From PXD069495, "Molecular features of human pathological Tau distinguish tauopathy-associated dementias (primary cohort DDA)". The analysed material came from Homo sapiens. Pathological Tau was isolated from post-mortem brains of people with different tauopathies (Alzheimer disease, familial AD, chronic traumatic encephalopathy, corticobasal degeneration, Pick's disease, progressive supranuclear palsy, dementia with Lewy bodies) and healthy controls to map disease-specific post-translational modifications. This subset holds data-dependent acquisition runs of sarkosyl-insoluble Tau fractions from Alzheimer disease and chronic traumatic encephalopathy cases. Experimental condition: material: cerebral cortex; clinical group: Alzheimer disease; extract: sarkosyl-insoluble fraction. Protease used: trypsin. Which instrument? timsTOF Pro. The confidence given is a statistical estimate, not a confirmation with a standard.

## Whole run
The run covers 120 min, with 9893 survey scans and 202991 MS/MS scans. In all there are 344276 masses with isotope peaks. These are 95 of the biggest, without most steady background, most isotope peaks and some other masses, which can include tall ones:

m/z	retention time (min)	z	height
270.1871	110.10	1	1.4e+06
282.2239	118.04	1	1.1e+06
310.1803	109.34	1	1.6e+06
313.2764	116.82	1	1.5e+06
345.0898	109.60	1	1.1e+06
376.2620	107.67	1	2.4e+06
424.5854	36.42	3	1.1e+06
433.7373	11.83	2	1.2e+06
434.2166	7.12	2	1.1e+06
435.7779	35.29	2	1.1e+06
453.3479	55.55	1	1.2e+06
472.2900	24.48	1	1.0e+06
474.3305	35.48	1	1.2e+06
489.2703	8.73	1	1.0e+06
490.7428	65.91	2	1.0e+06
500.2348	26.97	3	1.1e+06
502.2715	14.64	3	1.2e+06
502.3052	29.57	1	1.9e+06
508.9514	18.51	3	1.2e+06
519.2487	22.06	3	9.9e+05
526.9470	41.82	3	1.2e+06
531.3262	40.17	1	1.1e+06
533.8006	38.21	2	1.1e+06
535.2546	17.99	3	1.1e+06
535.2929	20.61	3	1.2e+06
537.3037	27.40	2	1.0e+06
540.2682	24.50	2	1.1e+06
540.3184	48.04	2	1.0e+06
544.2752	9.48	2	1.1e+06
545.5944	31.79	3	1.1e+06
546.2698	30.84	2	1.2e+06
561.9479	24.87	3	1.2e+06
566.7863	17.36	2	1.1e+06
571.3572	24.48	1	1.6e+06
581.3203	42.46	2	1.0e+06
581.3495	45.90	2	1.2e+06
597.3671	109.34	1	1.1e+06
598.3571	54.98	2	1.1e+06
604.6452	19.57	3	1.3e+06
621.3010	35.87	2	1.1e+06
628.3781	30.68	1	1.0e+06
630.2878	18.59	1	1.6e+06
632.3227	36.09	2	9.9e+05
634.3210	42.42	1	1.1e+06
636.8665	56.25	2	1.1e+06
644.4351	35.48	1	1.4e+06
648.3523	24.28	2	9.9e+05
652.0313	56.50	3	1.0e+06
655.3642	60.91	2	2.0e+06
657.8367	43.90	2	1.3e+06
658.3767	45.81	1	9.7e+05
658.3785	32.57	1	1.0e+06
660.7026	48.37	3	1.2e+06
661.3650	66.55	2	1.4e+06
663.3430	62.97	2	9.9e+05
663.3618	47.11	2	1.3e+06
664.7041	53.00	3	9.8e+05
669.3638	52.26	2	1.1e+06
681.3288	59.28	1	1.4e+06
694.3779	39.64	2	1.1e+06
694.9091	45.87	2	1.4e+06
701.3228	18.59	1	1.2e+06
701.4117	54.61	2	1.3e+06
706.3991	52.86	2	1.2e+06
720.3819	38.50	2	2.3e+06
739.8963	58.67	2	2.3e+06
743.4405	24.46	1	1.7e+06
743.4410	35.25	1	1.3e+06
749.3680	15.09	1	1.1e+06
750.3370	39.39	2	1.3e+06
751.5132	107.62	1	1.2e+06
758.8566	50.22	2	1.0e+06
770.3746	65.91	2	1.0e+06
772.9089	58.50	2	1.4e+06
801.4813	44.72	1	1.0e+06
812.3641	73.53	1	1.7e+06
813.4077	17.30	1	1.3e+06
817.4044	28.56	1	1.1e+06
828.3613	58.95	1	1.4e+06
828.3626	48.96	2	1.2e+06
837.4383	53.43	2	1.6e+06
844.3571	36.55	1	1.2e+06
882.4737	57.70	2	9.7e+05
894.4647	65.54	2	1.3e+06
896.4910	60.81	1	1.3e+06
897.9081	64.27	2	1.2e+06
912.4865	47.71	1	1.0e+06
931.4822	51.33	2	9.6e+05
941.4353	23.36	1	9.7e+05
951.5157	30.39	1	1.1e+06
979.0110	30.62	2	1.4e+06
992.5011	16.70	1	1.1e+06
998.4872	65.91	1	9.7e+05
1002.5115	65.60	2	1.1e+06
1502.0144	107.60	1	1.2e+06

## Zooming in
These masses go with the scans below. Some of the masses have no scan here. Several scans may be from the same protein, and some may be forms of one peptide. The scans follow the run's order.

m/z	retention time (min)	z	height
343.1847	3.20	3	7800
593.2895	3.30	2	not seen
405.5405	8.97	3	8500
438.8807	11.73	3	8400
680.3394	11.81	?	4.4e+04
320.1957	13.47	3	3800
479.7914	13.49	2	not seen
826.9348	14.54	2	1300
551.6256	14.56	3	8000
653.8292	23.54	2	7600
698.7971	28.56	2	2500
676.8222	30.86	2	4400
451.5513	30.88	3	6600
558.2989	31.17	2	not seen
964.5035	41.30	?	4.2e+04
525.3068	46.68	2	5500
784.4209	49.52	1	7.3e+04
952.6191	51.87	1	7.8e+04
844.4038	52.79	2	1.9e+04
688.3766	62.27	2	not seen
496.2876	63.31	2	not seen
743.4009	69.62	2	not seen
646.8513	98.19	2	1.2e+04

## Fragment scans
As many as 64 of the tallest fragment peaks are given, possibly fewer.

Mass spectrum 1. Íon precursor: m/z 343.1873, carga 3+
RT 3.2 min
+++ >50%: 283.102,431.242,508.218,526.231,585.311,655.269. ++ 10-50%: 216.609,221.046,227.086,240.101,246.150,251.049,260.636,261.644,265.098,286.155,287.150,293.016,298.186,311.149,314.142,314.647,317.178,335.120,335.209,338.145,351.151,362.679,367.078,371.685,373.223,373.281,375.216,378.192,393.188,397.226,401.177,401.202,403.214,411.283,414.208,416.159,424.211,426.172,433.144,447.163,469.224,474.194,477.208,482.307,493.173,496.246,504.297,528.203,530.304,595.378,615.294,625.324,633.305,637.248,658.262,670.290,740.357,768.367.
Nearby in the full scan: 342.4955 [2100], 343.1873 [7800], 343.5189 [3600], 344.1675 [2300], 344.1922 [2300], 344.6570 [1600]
First choice: QD[Dehydrated]GKDEIIK, 35% or QDGKD[Dehydrated]EIIK, 15% or QDGKDE[Dehydrated]IIK, 5%
Protein: Cytoplasmic FMR1-interacting protein 2 (CYFIP2, Q96F07), if the peptide is right
Annotation, taking the likeliest candidate:
| m/z | ion |
|---|---|
| 655.269 | b6 |
| 526.231 | b5 |
| 283.102 | b3 |
| 508.218 | b5-H2O |
| 740.357 | a7 |
| 393.188 | b4-H2O |
| 768.367 | b7 |
| 373.223 | y6²⁺ |
| 637.248 | b6-H2O |
| 373.281 | y3 |
| 265.098 | b3-H2O |

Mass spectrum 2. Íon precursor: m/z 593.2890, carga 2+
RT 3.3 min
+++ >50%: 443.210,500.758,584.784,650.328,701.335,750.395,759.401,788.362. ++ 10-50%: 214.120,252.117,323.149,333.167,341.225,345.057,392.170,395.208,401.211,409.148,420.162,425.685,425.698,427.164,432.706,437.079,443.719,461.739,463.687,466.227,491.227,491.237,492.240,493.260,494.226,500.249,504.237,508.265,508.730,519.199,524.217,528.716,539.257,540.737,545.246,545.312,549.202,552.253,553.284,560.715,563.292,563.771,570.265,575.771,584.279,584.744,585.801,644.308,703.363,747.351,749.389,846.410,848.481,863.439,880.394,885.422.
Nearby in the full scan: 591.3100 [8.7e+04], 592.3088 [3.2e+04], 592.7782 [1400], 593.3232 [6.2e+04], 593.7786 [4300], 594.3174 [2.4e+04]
First choice: ANHNVSAPYGR, 99%
Protein: Cytoplasmic FMR1-interacting protein 2 (CYFIP2, Q96F07) (or a close relative)
Annotation:
| m/z | ion |
|---|---|
| 650.328 | y6 |
| 584.784 | parent-NH3²⁺ |
| 500.758 | y9²⁺ |
| 563.292 | y5 |
| 863.439 | y8 |
| 749.389 | y7 |
| 492.240 | y9-NH3²⁺ |
| 584.279 | parent-H2O²⁺ |
| 395.208 | y3 |
| 420.162 | b4-NH3 |
| 846.410 | y8-NH3 |
| 323.149 | b3 |

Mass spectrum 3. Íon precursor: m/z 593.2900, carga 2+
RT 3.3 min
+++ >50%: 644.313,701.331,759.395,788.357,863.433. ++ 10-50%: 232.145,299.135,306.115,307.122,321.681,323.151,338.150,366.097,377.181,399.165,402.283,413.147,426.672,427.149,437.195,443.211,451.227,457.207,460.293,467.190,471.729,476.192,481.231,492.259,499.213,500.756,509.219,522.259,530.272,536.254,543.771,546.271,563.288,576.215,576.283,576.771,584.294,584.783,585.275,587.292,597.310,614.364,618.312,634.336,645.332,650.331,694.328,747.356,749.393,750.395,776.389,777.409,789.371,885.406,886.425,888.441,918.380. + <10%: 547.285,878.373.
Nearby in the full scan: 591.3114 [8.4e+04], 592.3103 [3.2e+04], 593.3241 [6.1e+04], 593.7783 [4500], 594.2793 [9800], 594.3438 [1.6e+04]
Same precursor as scan 2 and at about the same time. Recurring here: that scan's b3, y5, y6, y7, y8 and y9²⁺.
First choice: ANHNVSAPYGR, 99%
Protein: Cytoplasmic FMR1-interacting protein 2 (CYFIP2, Q96F07) (or a close relative)
Annotation:
| m/z | ion |
|---|---|
| 863.433 | y8 |
| 584.783 | parent-NH3²⁺ |
| 650.331 | y6 |
| 500.756 | y9²⁺ |
| 749.393 | y7 |
| 323.151 | b3 |
| 492.259 | y4 |
| 694.328 | b7 |
| 437.195 | b4 |
| 306.115 | b3-NH3 |
| 584.294 | parent-H2O²⁺ |
| 232.145 | y2 |
| 546.271 | y5-NH3 |
| 536.254 | b5 |
| 563.288 | y5 |

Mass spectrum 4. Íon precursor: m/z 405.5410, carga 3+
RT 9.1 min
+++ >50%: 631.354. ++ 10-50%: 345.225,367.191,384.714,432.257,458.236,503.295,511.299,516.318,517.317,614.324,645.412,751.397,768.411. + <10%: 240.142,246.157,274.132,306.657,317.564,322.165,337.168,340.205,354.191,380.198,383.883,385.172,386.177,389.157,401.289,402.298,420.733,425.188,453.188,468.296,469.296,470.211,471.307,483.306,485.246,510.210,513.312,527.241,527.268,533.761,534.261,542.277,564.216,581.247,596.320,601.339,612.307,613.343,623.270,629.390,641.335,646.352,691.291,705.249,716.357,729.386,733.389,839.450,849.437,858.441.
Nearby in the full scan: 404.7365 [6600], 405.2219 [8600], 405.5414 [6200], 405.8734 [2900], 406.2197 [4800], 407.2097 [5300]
First choice: GGNFAHQASVAR, 99%
Protein: Tripeptidyl-peptidase 1 (TPP1, O14773)
Annotation:
| m/z | ion |
|---|---|
| 631.354 | y6 |
| 503.295 | y5 |
| 384.714 | y7²⁺ |
| 432.257 | y4 |
| 768.411 | y7 |
| 345.225 | y3 |
| 614.324 | y6-NH3 |
| 613.343 | y6-H2O |
| 839.450 | y8 |
| 542.277 | y10-NH3²⁺ |
| 246.157 | y2 |
| 485.246 | y9-NH3²⁺ |

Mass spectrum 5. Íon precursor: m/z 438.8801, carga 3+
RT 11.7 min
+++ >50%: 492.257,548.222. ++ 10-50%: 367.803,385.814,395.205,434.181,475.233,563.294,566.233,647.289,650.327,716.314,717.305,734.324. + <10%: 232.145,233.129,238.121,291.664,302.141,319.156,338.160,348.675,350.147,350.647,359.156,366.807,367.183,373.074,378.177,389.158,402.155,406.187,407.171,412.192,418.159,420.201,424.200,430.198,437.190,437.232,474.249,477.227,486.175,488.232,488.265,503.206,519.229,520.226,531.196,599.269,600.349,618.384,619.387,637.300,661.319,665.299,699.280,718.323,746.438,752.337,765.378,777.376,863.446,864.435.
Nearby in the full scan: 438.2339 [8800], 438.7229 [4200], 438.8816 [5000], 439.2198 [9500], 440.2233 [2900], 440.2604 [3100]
Against scan 3, the neutral mass is about 129.05 Da heavier. Shared peaks include scan 3's y2, y4, y5, y6 and y8. Shifted by that mass: that scan's b5 to 665.299 (b6 here).
First choice: EANHNVSAPYGR, 99%
Protein: Cytoplasmic FMR1-interacting protein 2 (CYFIP2, Q96F07) (or a close relative)
Annotation:
| m/z | ion |
|---|---|
| 492.257 | y4 |
| 548.222 | b5-H2O |
| 395.205 | y3 |
| 650.327 | y6 |
| 563.294 | y5 |
| 734.324 | b7-H2O |
| 566.233 | b5 |
| 475.233 | y4-NH3 |
| 647.289 | b6-H2O |
| 434.181 | b4-H2O |
| 665.299 | b6 |
| 378.177 | y3-NH3 |
| 232.145 | y2 |
| 752.337 | b7 |
| 474.249 | y4-H2O |
| 437.190 | internal-ANHN |
| 863.446 | y8 |
| 238.121 | y4-NH3²⁺ |
| 412.192 | b8²⁺ |

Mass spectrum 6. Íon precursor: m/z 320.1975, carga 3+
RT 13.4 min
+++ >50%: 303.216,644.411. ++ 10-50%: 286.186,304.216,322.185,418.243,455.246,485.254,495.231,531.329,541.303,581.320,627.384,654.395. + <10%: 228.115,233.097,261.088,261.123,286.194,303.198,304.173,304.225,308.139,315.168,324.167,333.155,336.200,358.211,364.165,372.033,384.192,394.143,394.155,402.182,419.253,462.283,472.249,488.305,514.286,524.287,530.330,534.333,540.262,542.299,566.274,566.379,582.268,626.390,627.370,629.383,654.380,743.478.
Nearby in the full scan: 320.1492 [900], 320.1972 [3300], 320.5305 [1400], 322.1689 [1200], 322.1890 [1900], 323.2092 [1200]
First choice: AGSVLLDKR, 98%
Protein: Cytoplasmic FMR1-interacting protein 2 (CYFIP2, Q96F07)
Annotation:
| m/z | ion |
|---|---|
| 644.411 | y5 |
| 303.216 | y2 |
| 531.329 | y4 |
| 627.384 | y5-NH3 |
| 418.243 | y3 |
| 286.186 | y2-NH3 |
| 743.478 | y6 |
| 315.168 | b4 |

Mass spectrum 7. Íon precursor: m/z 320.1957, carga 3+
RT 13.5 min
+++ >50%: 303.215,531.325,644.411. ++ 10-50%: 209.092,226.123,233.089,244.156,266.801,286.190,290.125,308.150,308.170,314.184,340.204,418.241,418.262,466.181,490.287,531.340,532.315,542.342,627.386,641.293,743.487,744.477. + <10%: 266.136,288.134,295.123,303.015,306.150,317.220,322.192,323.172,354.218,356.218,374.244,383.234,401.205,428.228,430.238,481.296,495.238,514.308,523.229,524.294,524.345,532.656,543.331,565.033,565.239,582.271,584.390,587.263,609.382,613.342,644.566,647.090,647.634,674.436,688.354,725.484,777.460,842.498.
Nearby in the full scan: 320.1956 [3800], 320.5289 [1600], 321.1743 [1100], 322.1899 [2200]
Same precursor as scan 6 and at about the same time. Recurring here: scan 6's y2, y3, y4, y5 and y6.
First choice: AGSVLLDKR, 99%
Protein: Cytoplasmic FMR1-interacting protein 2 (CYFIP2, Q96F07)
Annotation:
| m/z | ion |
|---|---|
| 531.325 | y4 |
| 644.411 | y5 |
| 303.215 | y2 |
| 286.190 | y2-NH3 |
| 743.487 | y6 |
| 418.241 | y3 |
| 627.386 | y5-NH3 |
| 514.308 | y4-NH3 |

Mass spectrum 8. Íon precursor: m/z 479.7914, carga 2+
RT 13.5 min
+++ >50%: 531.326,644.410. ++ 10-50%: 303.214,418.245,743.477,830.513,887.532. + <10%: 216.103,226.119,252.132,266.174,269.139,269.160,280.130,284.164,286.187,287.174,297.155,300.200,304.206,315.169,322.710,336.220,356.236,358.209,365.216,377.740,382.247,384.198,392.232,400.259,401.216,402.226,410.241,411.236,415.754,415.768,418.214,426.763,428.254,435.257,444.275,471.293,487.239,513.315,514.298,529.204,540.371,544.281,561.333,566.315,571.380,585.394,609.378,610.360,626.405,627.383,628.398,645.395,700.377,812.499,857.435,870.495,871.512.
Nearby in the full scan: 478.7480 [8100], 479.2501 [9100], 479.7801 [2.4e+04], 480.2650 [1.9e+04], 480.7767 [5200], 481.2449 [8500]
The same neutral mass as scan 6, in a different charge state and at about the same time. Recurring here: scan 6's b4, y2, y3, y4, y5 and y6.
First choice: AGSVLLDKR, 99%
Protein: Cytoplasmic FMR1-interacting protein 2 (CYFIP2, Q96F07)
Annotation:
| m/z | ion |
|---|---|
| 644.410 | y5 |
| 531.326 | y4 |
| 303.214 | y2 |
| 743.477 | y6 |
| 418.245 | y3 |
| 887.532 | y8 |
| 830.513 | y7 |
| 322.710 | y5²⁺ |
| 514.298 | y4-NH3 |
| 401.216 | y3-NH3 |
| 627.383 | y5-NH3 |
| 297.155 | b4-H2O |
| 444.275 | y8²⁺ |
| 315.169 | b4 |
| 286.187 | y2-NH3 |
| 415.754 | y7²⁺ |
| 626.405 | y5-H2O |
| 287.174 | a4 |
| 410.241 | b5-H2O |
| 812.499 | y7-H2O |
| 513.315 | y4-H2O |
| 400.259 | a5 |
| 435.257 | y8-H2O²⁺ |
| 870.495 | y8-NH3 |
| 428.254 | b5 |

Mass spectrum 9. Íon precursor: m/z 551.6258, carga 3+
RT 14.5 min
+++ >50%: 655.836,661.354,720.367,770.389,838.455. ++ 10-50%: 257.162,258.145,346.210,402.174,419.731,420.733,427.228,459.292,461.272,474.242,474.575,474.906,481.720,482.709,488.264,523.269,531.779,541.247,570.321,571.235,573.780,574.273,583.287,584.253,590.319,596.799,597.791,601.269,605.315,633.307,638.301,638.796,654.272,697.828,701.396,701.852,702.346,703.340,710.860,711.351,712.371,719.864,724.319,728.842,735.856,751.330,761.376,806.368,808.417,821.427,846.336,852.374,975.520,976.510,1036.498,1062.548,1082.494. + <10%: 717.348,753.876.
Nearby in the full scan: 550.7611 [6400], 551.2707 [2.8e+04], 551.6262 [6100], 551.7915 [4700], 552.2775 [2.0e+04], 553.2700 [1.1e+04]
First choice: ITQTFSHHNQLAQK, 99%
Protein: Nuclear migration protein nudC (NUDC, Q9Y266)
Annotation:
| m/z | ion |
|---|---|
| 770.389 | y13²⁺ |
| 655.836 | y11²⁺ |
| 720.367 | y12²⁺+i |
| 838.455 | y7 |
| 719.864 | y12²⁺ |
| 701.396 | y6 |
| 711.351 | y12-NH3²⁺ |
| 710.860 | y12-H2O²⁺ |
| 531.779 | y9²⁺ |
| 605.315 | y10²⁺ |
| 346.210 | y3 |
| 597.791 | b10²⁺ |
| 488.264 | y8²⁺ |
| 459.292 | y4 |
| 975.520 | y8 |
| 761.376 | y13-H2O²⁺ |
| 1062.548 | y9 |
| 257.162 | y2-H2O |
| 419.731 | y7²⁺ |
| 258.145 | y2-NH3 |
| 523.269 | y9-NH3²⁺ |
| 570.321 | y5-NH3 |
| 427.228 | internal-NQLA |
| 821.427 | y7-NH3 |
| 596.799 | y10-NH3²⁺ |
| 753.876 | b13²⁺ |

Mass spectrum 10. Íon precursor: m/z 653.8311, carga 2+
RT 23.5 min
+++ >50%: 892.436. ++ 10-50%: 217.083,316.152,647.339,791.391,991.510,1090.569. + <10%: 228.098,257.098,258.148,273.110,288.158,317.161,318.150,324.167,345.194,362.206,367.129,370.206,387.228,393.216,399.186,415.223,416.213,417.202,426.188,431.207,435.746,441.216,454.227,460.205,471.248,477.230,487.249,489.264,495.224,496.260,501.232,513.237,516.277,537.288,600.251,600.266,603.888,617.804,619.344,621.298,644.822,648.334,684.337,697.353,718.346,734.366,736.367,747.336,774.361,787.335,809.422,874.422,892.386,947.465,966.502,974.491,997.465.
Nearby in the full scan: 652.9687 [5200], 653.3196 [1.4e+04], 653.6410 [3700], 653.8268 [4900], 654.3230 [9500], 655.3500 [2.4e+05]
First choice: SEVVTGSGLDSQK, 99%
Protein: Cytoplasmic FMR1-interacting protein 2 (CYFIP2, Q96F07)
Annotation:
| m/z | ion |
|---|---|
| 892.436 | y9 |
| 991.510 | y10 |
| 791.391 | y8 |
| 316.152 | b3 |
| 647.339 | y6 |
| 217.083 | b2 |
| 1090.569 | y11 |
| 415.223 | b4 |
| 874.422 | y9-H2O |
| 362.206 | y3 |
| 734.366 | y7 |
| 258.148 | y2-NH3 |
| 387.228 | a4 |
| 460.205 | y4-NH3 |
| 644.822 | parent-H2O²⁺ |
| 477.230 | y4 |
| 974.491 | y10-NH3 |
| 774.361 | y8-NH3 |
| 487.249 | y10-H2O²⁺ |
| 537.288 | y11-NH3²⁺ |
| 324.167 | y6²⁺ |
| 288.158 | a3 |
| 496.260 | y10²⁺ |

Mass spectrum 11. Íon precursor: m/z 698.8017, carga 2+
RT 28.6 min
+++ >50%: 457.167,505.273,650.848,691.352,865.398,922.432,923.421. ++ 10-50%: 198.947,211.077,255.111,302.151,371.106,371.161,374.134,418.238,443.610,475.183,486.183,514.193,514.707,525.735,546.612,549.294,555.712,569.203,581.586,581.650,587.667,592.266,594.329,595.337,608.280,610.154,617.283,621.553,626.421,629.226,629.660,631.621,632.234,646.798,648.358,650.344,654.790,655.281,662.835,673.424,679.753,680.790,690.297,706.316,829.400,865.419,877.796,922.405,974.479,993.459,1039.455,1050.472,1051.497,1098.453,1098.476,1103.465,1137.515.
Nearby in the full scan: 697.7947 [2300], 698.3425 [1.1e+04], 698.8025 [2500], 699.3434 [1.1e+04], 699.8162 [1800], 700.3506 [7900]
First choice: SGDSGAGC[Propionamide]WSVSGR, 99%
Protein: Tripeptidyl-peptidase 1 (TPP1, O14773)
Annotation:
| m/z | ion |
|---|---|
| 922.432 | y8 |
| 505.273 | y5 |
| 691.352 | y6 |
| 457.167 | b6-H2O |
| 865.398 | y7 |
| 475.183 | b6 |
| 993.459 | y9 |
| 1050.472 | y10 |
| 418.238 | y4 |
| 302.151 | y3-NH3 |
| 525.735 | y10²⁺ |
| 1137.515 | y11 |
| 514.193 | b7-H2O |
| 690.297 | parent-NH3²⁺ |
| 655.281 | y13²⁺ |

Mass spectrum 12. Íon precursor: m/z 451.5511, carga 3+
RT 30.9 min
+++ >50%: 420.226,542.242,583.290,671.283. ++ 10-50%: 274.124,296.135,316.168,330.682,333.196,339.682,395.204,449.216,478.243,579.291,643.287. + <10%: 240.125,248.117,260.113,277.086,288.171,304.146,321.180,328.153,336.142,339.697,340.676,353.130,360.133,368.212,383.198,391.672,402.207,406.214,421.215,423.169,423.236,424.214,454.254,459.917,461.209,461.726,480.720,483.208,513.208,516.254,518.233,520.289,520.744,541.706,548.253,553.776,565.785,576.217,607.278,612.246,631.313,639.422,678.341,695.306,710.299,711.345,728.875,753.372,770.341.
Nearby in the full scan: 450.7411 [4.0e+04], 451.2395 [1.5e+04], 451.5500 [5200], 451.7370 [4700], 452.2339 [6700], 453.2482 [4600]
First choice: SAHVM[Oxidation]EVYSWK, 99%
Protein: Cytoplasmic FMR1-interacting protein 2 (CYFIP2, Q96F07) (or a close relative)
Annotation:
| m/z | ion |
|---|---|
| 583.290 | y4 |
| 542.242 | b5 |
| 671.283 | b6 |
| 420.226 | y3 |
| 395.204 | b4 |
| 296.135 | b3 |
| 333.196 | y2 |
| 478.243 | b5-CH4SO |
| 316.168 | y2-NH3 |
| 643.287 | a6 |
| 770.341 | b7 |
| 520.744 | y8-NH3²⁺ |
| 277.086 | internal-M[Oxidation]E |
| 336.142 | b6²⁺ |

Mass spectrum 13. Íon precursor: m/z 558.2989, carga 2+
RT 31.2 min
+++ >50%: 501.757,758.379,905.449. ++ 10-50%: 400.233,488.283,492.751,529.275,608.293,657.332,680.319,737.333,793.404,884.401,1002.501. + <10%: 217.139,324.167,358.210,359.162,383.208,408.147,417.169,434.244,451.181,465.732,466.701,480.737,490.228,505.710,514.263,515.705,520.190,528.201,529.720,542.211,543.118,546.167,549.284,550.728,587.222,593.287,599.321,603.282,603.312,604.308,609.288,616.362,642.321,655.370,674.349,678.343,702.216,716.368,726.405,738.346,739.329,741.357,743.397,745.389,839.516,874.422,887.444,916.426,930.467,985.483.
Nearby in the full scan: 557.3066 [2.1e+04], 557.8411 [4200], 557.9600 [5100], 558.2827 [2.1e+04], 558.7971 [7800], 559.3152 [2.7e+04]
First choice: IPFTQEPQR, 99%
Protein: Cytoplasmic FMR1-interacting protein 2 (CYFIP2, Q96F07)
Annotation:
| m/z | ion |
|---|---|
| 758.379 | y6 |
| 905.449 | y7 |
| 501.757 | y8²⁺ |
| 1002.501 | y8 |
| 657.332 | y5 |
| 400.233 | y3 |
| 529.275 | y4 |
| 492.751 | y8-H2O²⁺ |
| 887.444 | y7-H2O |
| 603.282 | internal-PFTQE |
| 383.208 | y3-NH3 |
| 716.368 | b6 |
| 358.210 | b3 |
| 549.284 | parent-H2O²⁺ |
| 985.483 | y8-NH3 |
| 741.357 | y6-NH3 |

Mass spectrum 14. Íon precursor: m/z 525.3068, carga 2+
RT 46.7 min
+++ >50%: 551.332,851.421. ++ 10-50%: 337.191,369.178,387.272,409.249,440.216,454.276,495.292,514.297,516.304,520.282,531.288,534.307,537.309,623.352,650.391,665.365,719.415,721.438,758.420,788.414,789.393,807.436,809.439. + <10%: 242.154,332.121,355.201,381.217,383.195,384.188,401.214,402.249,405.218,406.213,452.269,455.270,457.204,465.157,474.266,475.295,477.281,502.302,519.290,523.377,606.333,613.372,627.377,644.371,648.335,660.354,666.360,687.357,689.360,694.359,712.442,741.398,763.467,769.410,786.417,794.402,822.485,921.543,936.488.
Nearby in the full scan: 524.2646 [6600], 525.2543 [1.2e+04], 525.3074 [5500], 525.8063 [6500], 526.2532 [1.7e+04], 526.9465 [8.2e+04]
First choice: QGTILQYVK, 99%
Protein: Cytoplasmic FMR1-interacting protein 2 (CYFIP2, Q96F07) (or a close relative)
Annotation:
| m/z | ion |
|---|---|
| 650.391 | y5 |
| 623.352 | b6-H2O |
| 520.282 | y4-NH3 |
| 516.304 | parent-H2O²⁺ |
| 537.309 | y4 |
| 409.249 | y3 |
| 495.292 | b5-H2O |
| 786.417 | b7-H2O |
| 452.269 | y8-H2O²⁺ |
| 921.543 | y8 |
| 405.218 | internal-LQY |
| 763.467 | y6 |
| 383.195 | b4-NH3 |

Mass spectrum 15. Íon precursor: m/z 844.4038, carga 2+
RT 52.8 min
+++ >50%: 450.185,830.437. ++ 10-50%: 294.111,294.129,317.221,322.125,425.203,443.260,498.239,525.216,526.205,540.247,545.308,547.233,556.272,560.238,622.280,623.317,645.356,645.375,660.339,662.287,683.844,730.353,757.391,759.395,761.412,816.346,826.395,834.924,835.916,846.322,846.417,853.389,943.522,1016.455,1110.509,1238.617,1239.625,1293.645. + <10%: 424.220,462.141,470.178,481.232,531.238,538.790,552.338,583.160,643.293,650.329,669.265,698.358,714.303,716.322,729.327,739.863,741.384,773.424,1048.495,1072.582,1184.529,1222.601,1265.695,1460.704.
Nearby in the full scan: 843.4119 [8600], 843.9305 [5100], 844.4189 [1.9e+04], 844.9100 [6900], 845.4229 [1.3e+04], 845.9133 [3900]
First choice: C[Propionamide]FQPPIHQSLATTC[Propionamide], 99%
Protein: Cytoplasmic FMR1-interacting protein 2 (CYFIP2, Q96F07)
Annotation:
| m/z | ion |
|---|---|
| 450.185 | b3 |
| 322.125 | b2 |
| 1238.617 | y11 |
| 294.111 | y2 |
| 294.129 | a2 |
| 547.233 | b4 |
| 1293.645 | b11 |
| 683.844 | y12²⁺ |
| 757.391 | y13²⁺ |
| 1222.601 | b10 |
| 739.863 | b13-NH3²⁺ |
Apparently also in the isolation window: QVVDC[Propionamide]QLADVNNIGK, charge 2, m/z 843.93; its peaks: y3 317.221, y5 545.308, y7 759.395, y8 830.437, y9 943.522

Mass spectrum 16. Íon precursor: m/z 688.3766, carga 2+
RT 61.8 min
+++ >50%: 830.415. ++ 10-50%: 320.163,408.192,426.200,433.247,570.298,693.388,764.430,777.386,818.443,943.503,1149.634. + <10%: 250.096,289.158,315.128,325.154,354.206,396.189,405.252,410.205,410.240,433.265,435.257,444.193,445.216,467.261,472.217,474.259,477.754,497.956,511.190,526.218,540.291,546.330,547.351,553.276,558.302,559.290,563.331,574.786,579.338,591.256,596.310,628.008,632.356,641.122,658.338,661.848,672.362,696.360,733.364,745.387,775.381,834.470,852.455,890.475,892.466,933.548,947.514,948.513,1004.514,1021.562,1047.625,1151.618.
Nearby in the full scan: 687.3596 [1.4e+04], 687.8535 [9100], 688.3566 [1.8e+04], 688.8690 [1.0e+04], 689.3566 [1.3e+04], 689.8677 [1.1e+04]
First choice: YGVIIPYPPSNR, 99%
Protein: Cytoplasmic FMR1-interacting protein 2 (CYFIP2, Q96F07)
Annotation:
| m/z | ion |
|---|---|
| 830.415 | y7 |
| 433.247 | b4 |
| 320.163 | b3 |
| 943.503 | y8 |
| 570.298 | y5 |
| 405.252 | a4 |
| 733.364 | y6 |
| 546.330 | b5 |
| 553.276 | y5-NH3 |
| 289.158 | y2 |
| 396.189 | internal-PPSN |

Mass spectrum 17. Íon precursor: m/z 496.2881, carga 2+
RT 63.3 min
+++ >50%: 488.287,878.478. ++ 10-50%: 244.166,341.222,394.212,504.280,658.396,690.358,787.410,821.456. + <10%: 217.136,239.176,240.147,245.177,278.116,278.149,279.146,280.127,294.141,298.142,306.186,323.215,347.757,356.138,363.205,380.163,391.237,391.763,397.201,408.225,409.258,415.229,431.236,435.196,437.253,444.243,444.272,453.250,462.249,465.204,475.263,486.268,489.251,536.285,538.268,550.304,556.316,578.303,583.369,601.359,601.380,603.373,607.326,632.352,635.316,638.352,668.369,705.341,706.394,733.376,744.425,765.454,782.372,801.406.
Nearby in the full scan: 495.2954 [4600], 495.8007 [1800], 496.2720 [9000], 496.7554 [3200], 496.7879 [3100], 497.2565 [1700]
First choice: IGYGLPFPK, 99%
Protein: DnaJ homolog subfamily B member 4 (DNAJB4, Q9UDY4)
Annotation:
| m/z | ion |
|---|---|
| 878.478 | y8 |
| 488.287 | y4 |
| 658.396 | y6 |
| 821.456 | y7 |
| 504.280 | b5 |
| 244.166 | y2 |
| 278.116 | internal-GYG |
| 391.237 | y3 |
| 601.380 | y5 |
| 306.186 | a3 |
| 486.268 | b5-H2O |
| 431.236 | y8-NH3²⁺ |

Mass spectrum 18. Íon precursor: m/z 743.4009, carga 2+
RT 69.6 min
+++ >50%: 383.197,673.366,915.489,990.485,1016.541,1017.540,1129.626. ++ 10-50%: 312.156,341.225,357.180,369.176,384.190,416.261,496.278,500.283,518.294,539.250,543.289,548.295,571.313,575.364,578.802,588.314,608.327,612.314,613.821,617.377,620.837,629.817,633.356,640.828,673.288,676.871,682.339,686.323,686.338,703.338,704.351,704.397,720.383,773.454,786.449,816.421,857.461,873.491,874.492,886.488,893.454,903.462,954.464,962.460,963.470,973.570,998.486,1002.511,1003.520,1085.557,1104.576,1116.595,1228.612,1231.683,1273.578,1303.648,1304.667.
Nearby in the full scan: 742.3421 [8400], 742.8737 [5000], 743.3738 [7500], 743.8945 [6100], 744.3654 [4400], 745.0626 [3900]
First choice: DLQITEIQEQLR, 99%
Protein: BRCA1-associated protein (BRAP, Q7Z569)
Annotation:
| m/z | ion |
|---|---|
| 1017.540 | y8+i |
| 1016.541 | y8 |
| 673.366 | y5 |
| 1129.626 | y9 |
| 915.489 | y7 |
| 357.180 | b3 |
| 786.449 | y6 |
| 682.339 | b6-H2O |
| 416.261 | y3 |
| 620.837 | y10-NH3²⁺ |
| 571.313 | b5 |

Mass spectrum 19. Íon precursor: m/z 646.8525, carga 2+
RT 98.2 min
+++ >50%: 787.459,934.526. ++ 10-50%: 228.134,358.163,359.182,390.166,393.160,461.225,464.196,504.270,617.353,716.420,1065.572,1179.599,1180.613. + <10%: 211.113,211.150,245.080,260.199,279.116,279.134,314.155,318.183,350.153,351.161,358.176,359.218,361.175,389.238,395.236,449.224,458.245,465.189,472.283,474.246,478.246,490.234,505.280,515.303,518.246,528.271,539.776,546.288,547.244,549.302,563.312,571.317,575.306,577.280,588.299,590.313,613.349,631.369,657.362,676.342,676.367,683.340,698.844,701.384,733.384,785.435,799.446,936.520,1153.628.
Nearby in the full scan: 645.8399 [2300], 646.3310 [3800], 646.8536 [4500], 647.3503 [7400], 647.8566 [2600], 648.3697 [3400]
First choice: INMFAVLDELK, 99%
Protein: Cytoplasmic FMR1-interacting protein 2 (CYFIP2, Q96F07) (or a close relative)
Annotation:
| m/z | ion |
|---|---|
| 787.459 | y7 |
| 934.526 | y8 |
| 716.420 | y6 |
| 1065.572 | y9 |
| 617.353 | y5 |
| 504.270 | y4 |
| 1180.613 | y10+i |
| 1179.599 | y10 |
| 359.182 | b3 |
| 228.134 | b2 |
| 358.163 | internal-LDE |
| 464.196 | internal-NMFA |
| 393.160 | internal-NMF |
| 350.153 | internal-MFA |
| 389.238 | y3 |
| 449.224 | internal-MFAV |
| 245.080 | internal-DE |
| 676.342 | b6 |
| 318.183 | internal-FAV |
| 590.313 | y10²⁺ |
| 279.116 | internal-MF |
| 577.280 | b5 |
| 260.199 | y2 |

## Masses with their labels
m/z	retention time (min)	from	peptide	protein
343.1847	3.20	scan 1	QD[Dehydrated]GKDEIIK (only a guess)	CYFIP2, if the peptide is right
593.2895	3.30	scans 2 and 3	ANHNVSAPYGR	CYFIP2 (or a close relative)
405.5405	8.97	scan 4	GGNFAHQASVAR	TPP1
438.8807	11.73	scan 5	EANHNVSAPYGR	CYFIP2 (or a close relative)
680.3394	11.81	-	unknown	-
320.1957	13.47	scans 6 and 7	AGSVLLDKR	CYFIP2
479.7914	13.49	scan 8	AGSVLLDKR	CYFIP2
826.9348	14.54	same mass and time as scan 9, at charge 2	ITQTFSHHNQLAQK	NUDC
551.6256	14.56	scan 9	ITQTFSHHNQLAQK	NUDC
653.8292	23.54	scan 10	SEVVTGSGLDSQK	CYFIP2
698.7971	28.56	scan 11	SGDSGAGC[Propionamide]WSVSGR	TPP1
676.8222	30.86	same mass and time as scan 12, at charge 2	SAHVM[Oxidation]EVYSWK	CYFIP2 (or a close relative)
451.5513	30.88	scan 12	SAHVM[Oxidation]EVYSWK	CYFIP2 (or a close relative)
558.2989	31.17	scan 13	IPFTQEPQR	CYFIP2
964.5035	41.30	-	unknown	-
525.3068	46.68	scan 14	QGTILQYVK	CYFIP2 (or a close relative)
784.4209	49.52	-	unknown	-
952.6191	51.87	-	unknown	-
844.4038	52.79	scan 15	C[Propionamide]FQPPIHQSLATTC[Propionamide]	CYFIP2
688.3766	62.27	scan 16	YGVIIPYPPSNR	CYFIP2
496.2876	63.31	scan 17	IGYGLPFPK	DNAJB4
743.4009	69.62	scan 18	DLQITEIQEQLR	BRAP
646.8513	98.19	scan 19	INMFAVLDELK	CYFIP2 (or a close relative)

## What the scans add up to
- Scans 2, 3, 5, 6, 7, 8, 10, 12, 13, 14, 15, 16 and 19: 10 peptides of Cytoplasmic FMR1-interacting protein 2 (CYFIP2, Q96F07). These scans cover residues 165-175, 369-381, 404-414, 742-750, 758-769, 851-862, 893-901, 966-974 and 1265-1278 of its 1278 residues. 5 of the peptides could also come from a close relative. Scan 1 may belong here too.
- Scans 4 and 11: 2 peptides of Tripeptidyl-peptidase 1 (TPP1, O14773). These scans cover residues 248-259 and 358-371 of its 563 residues.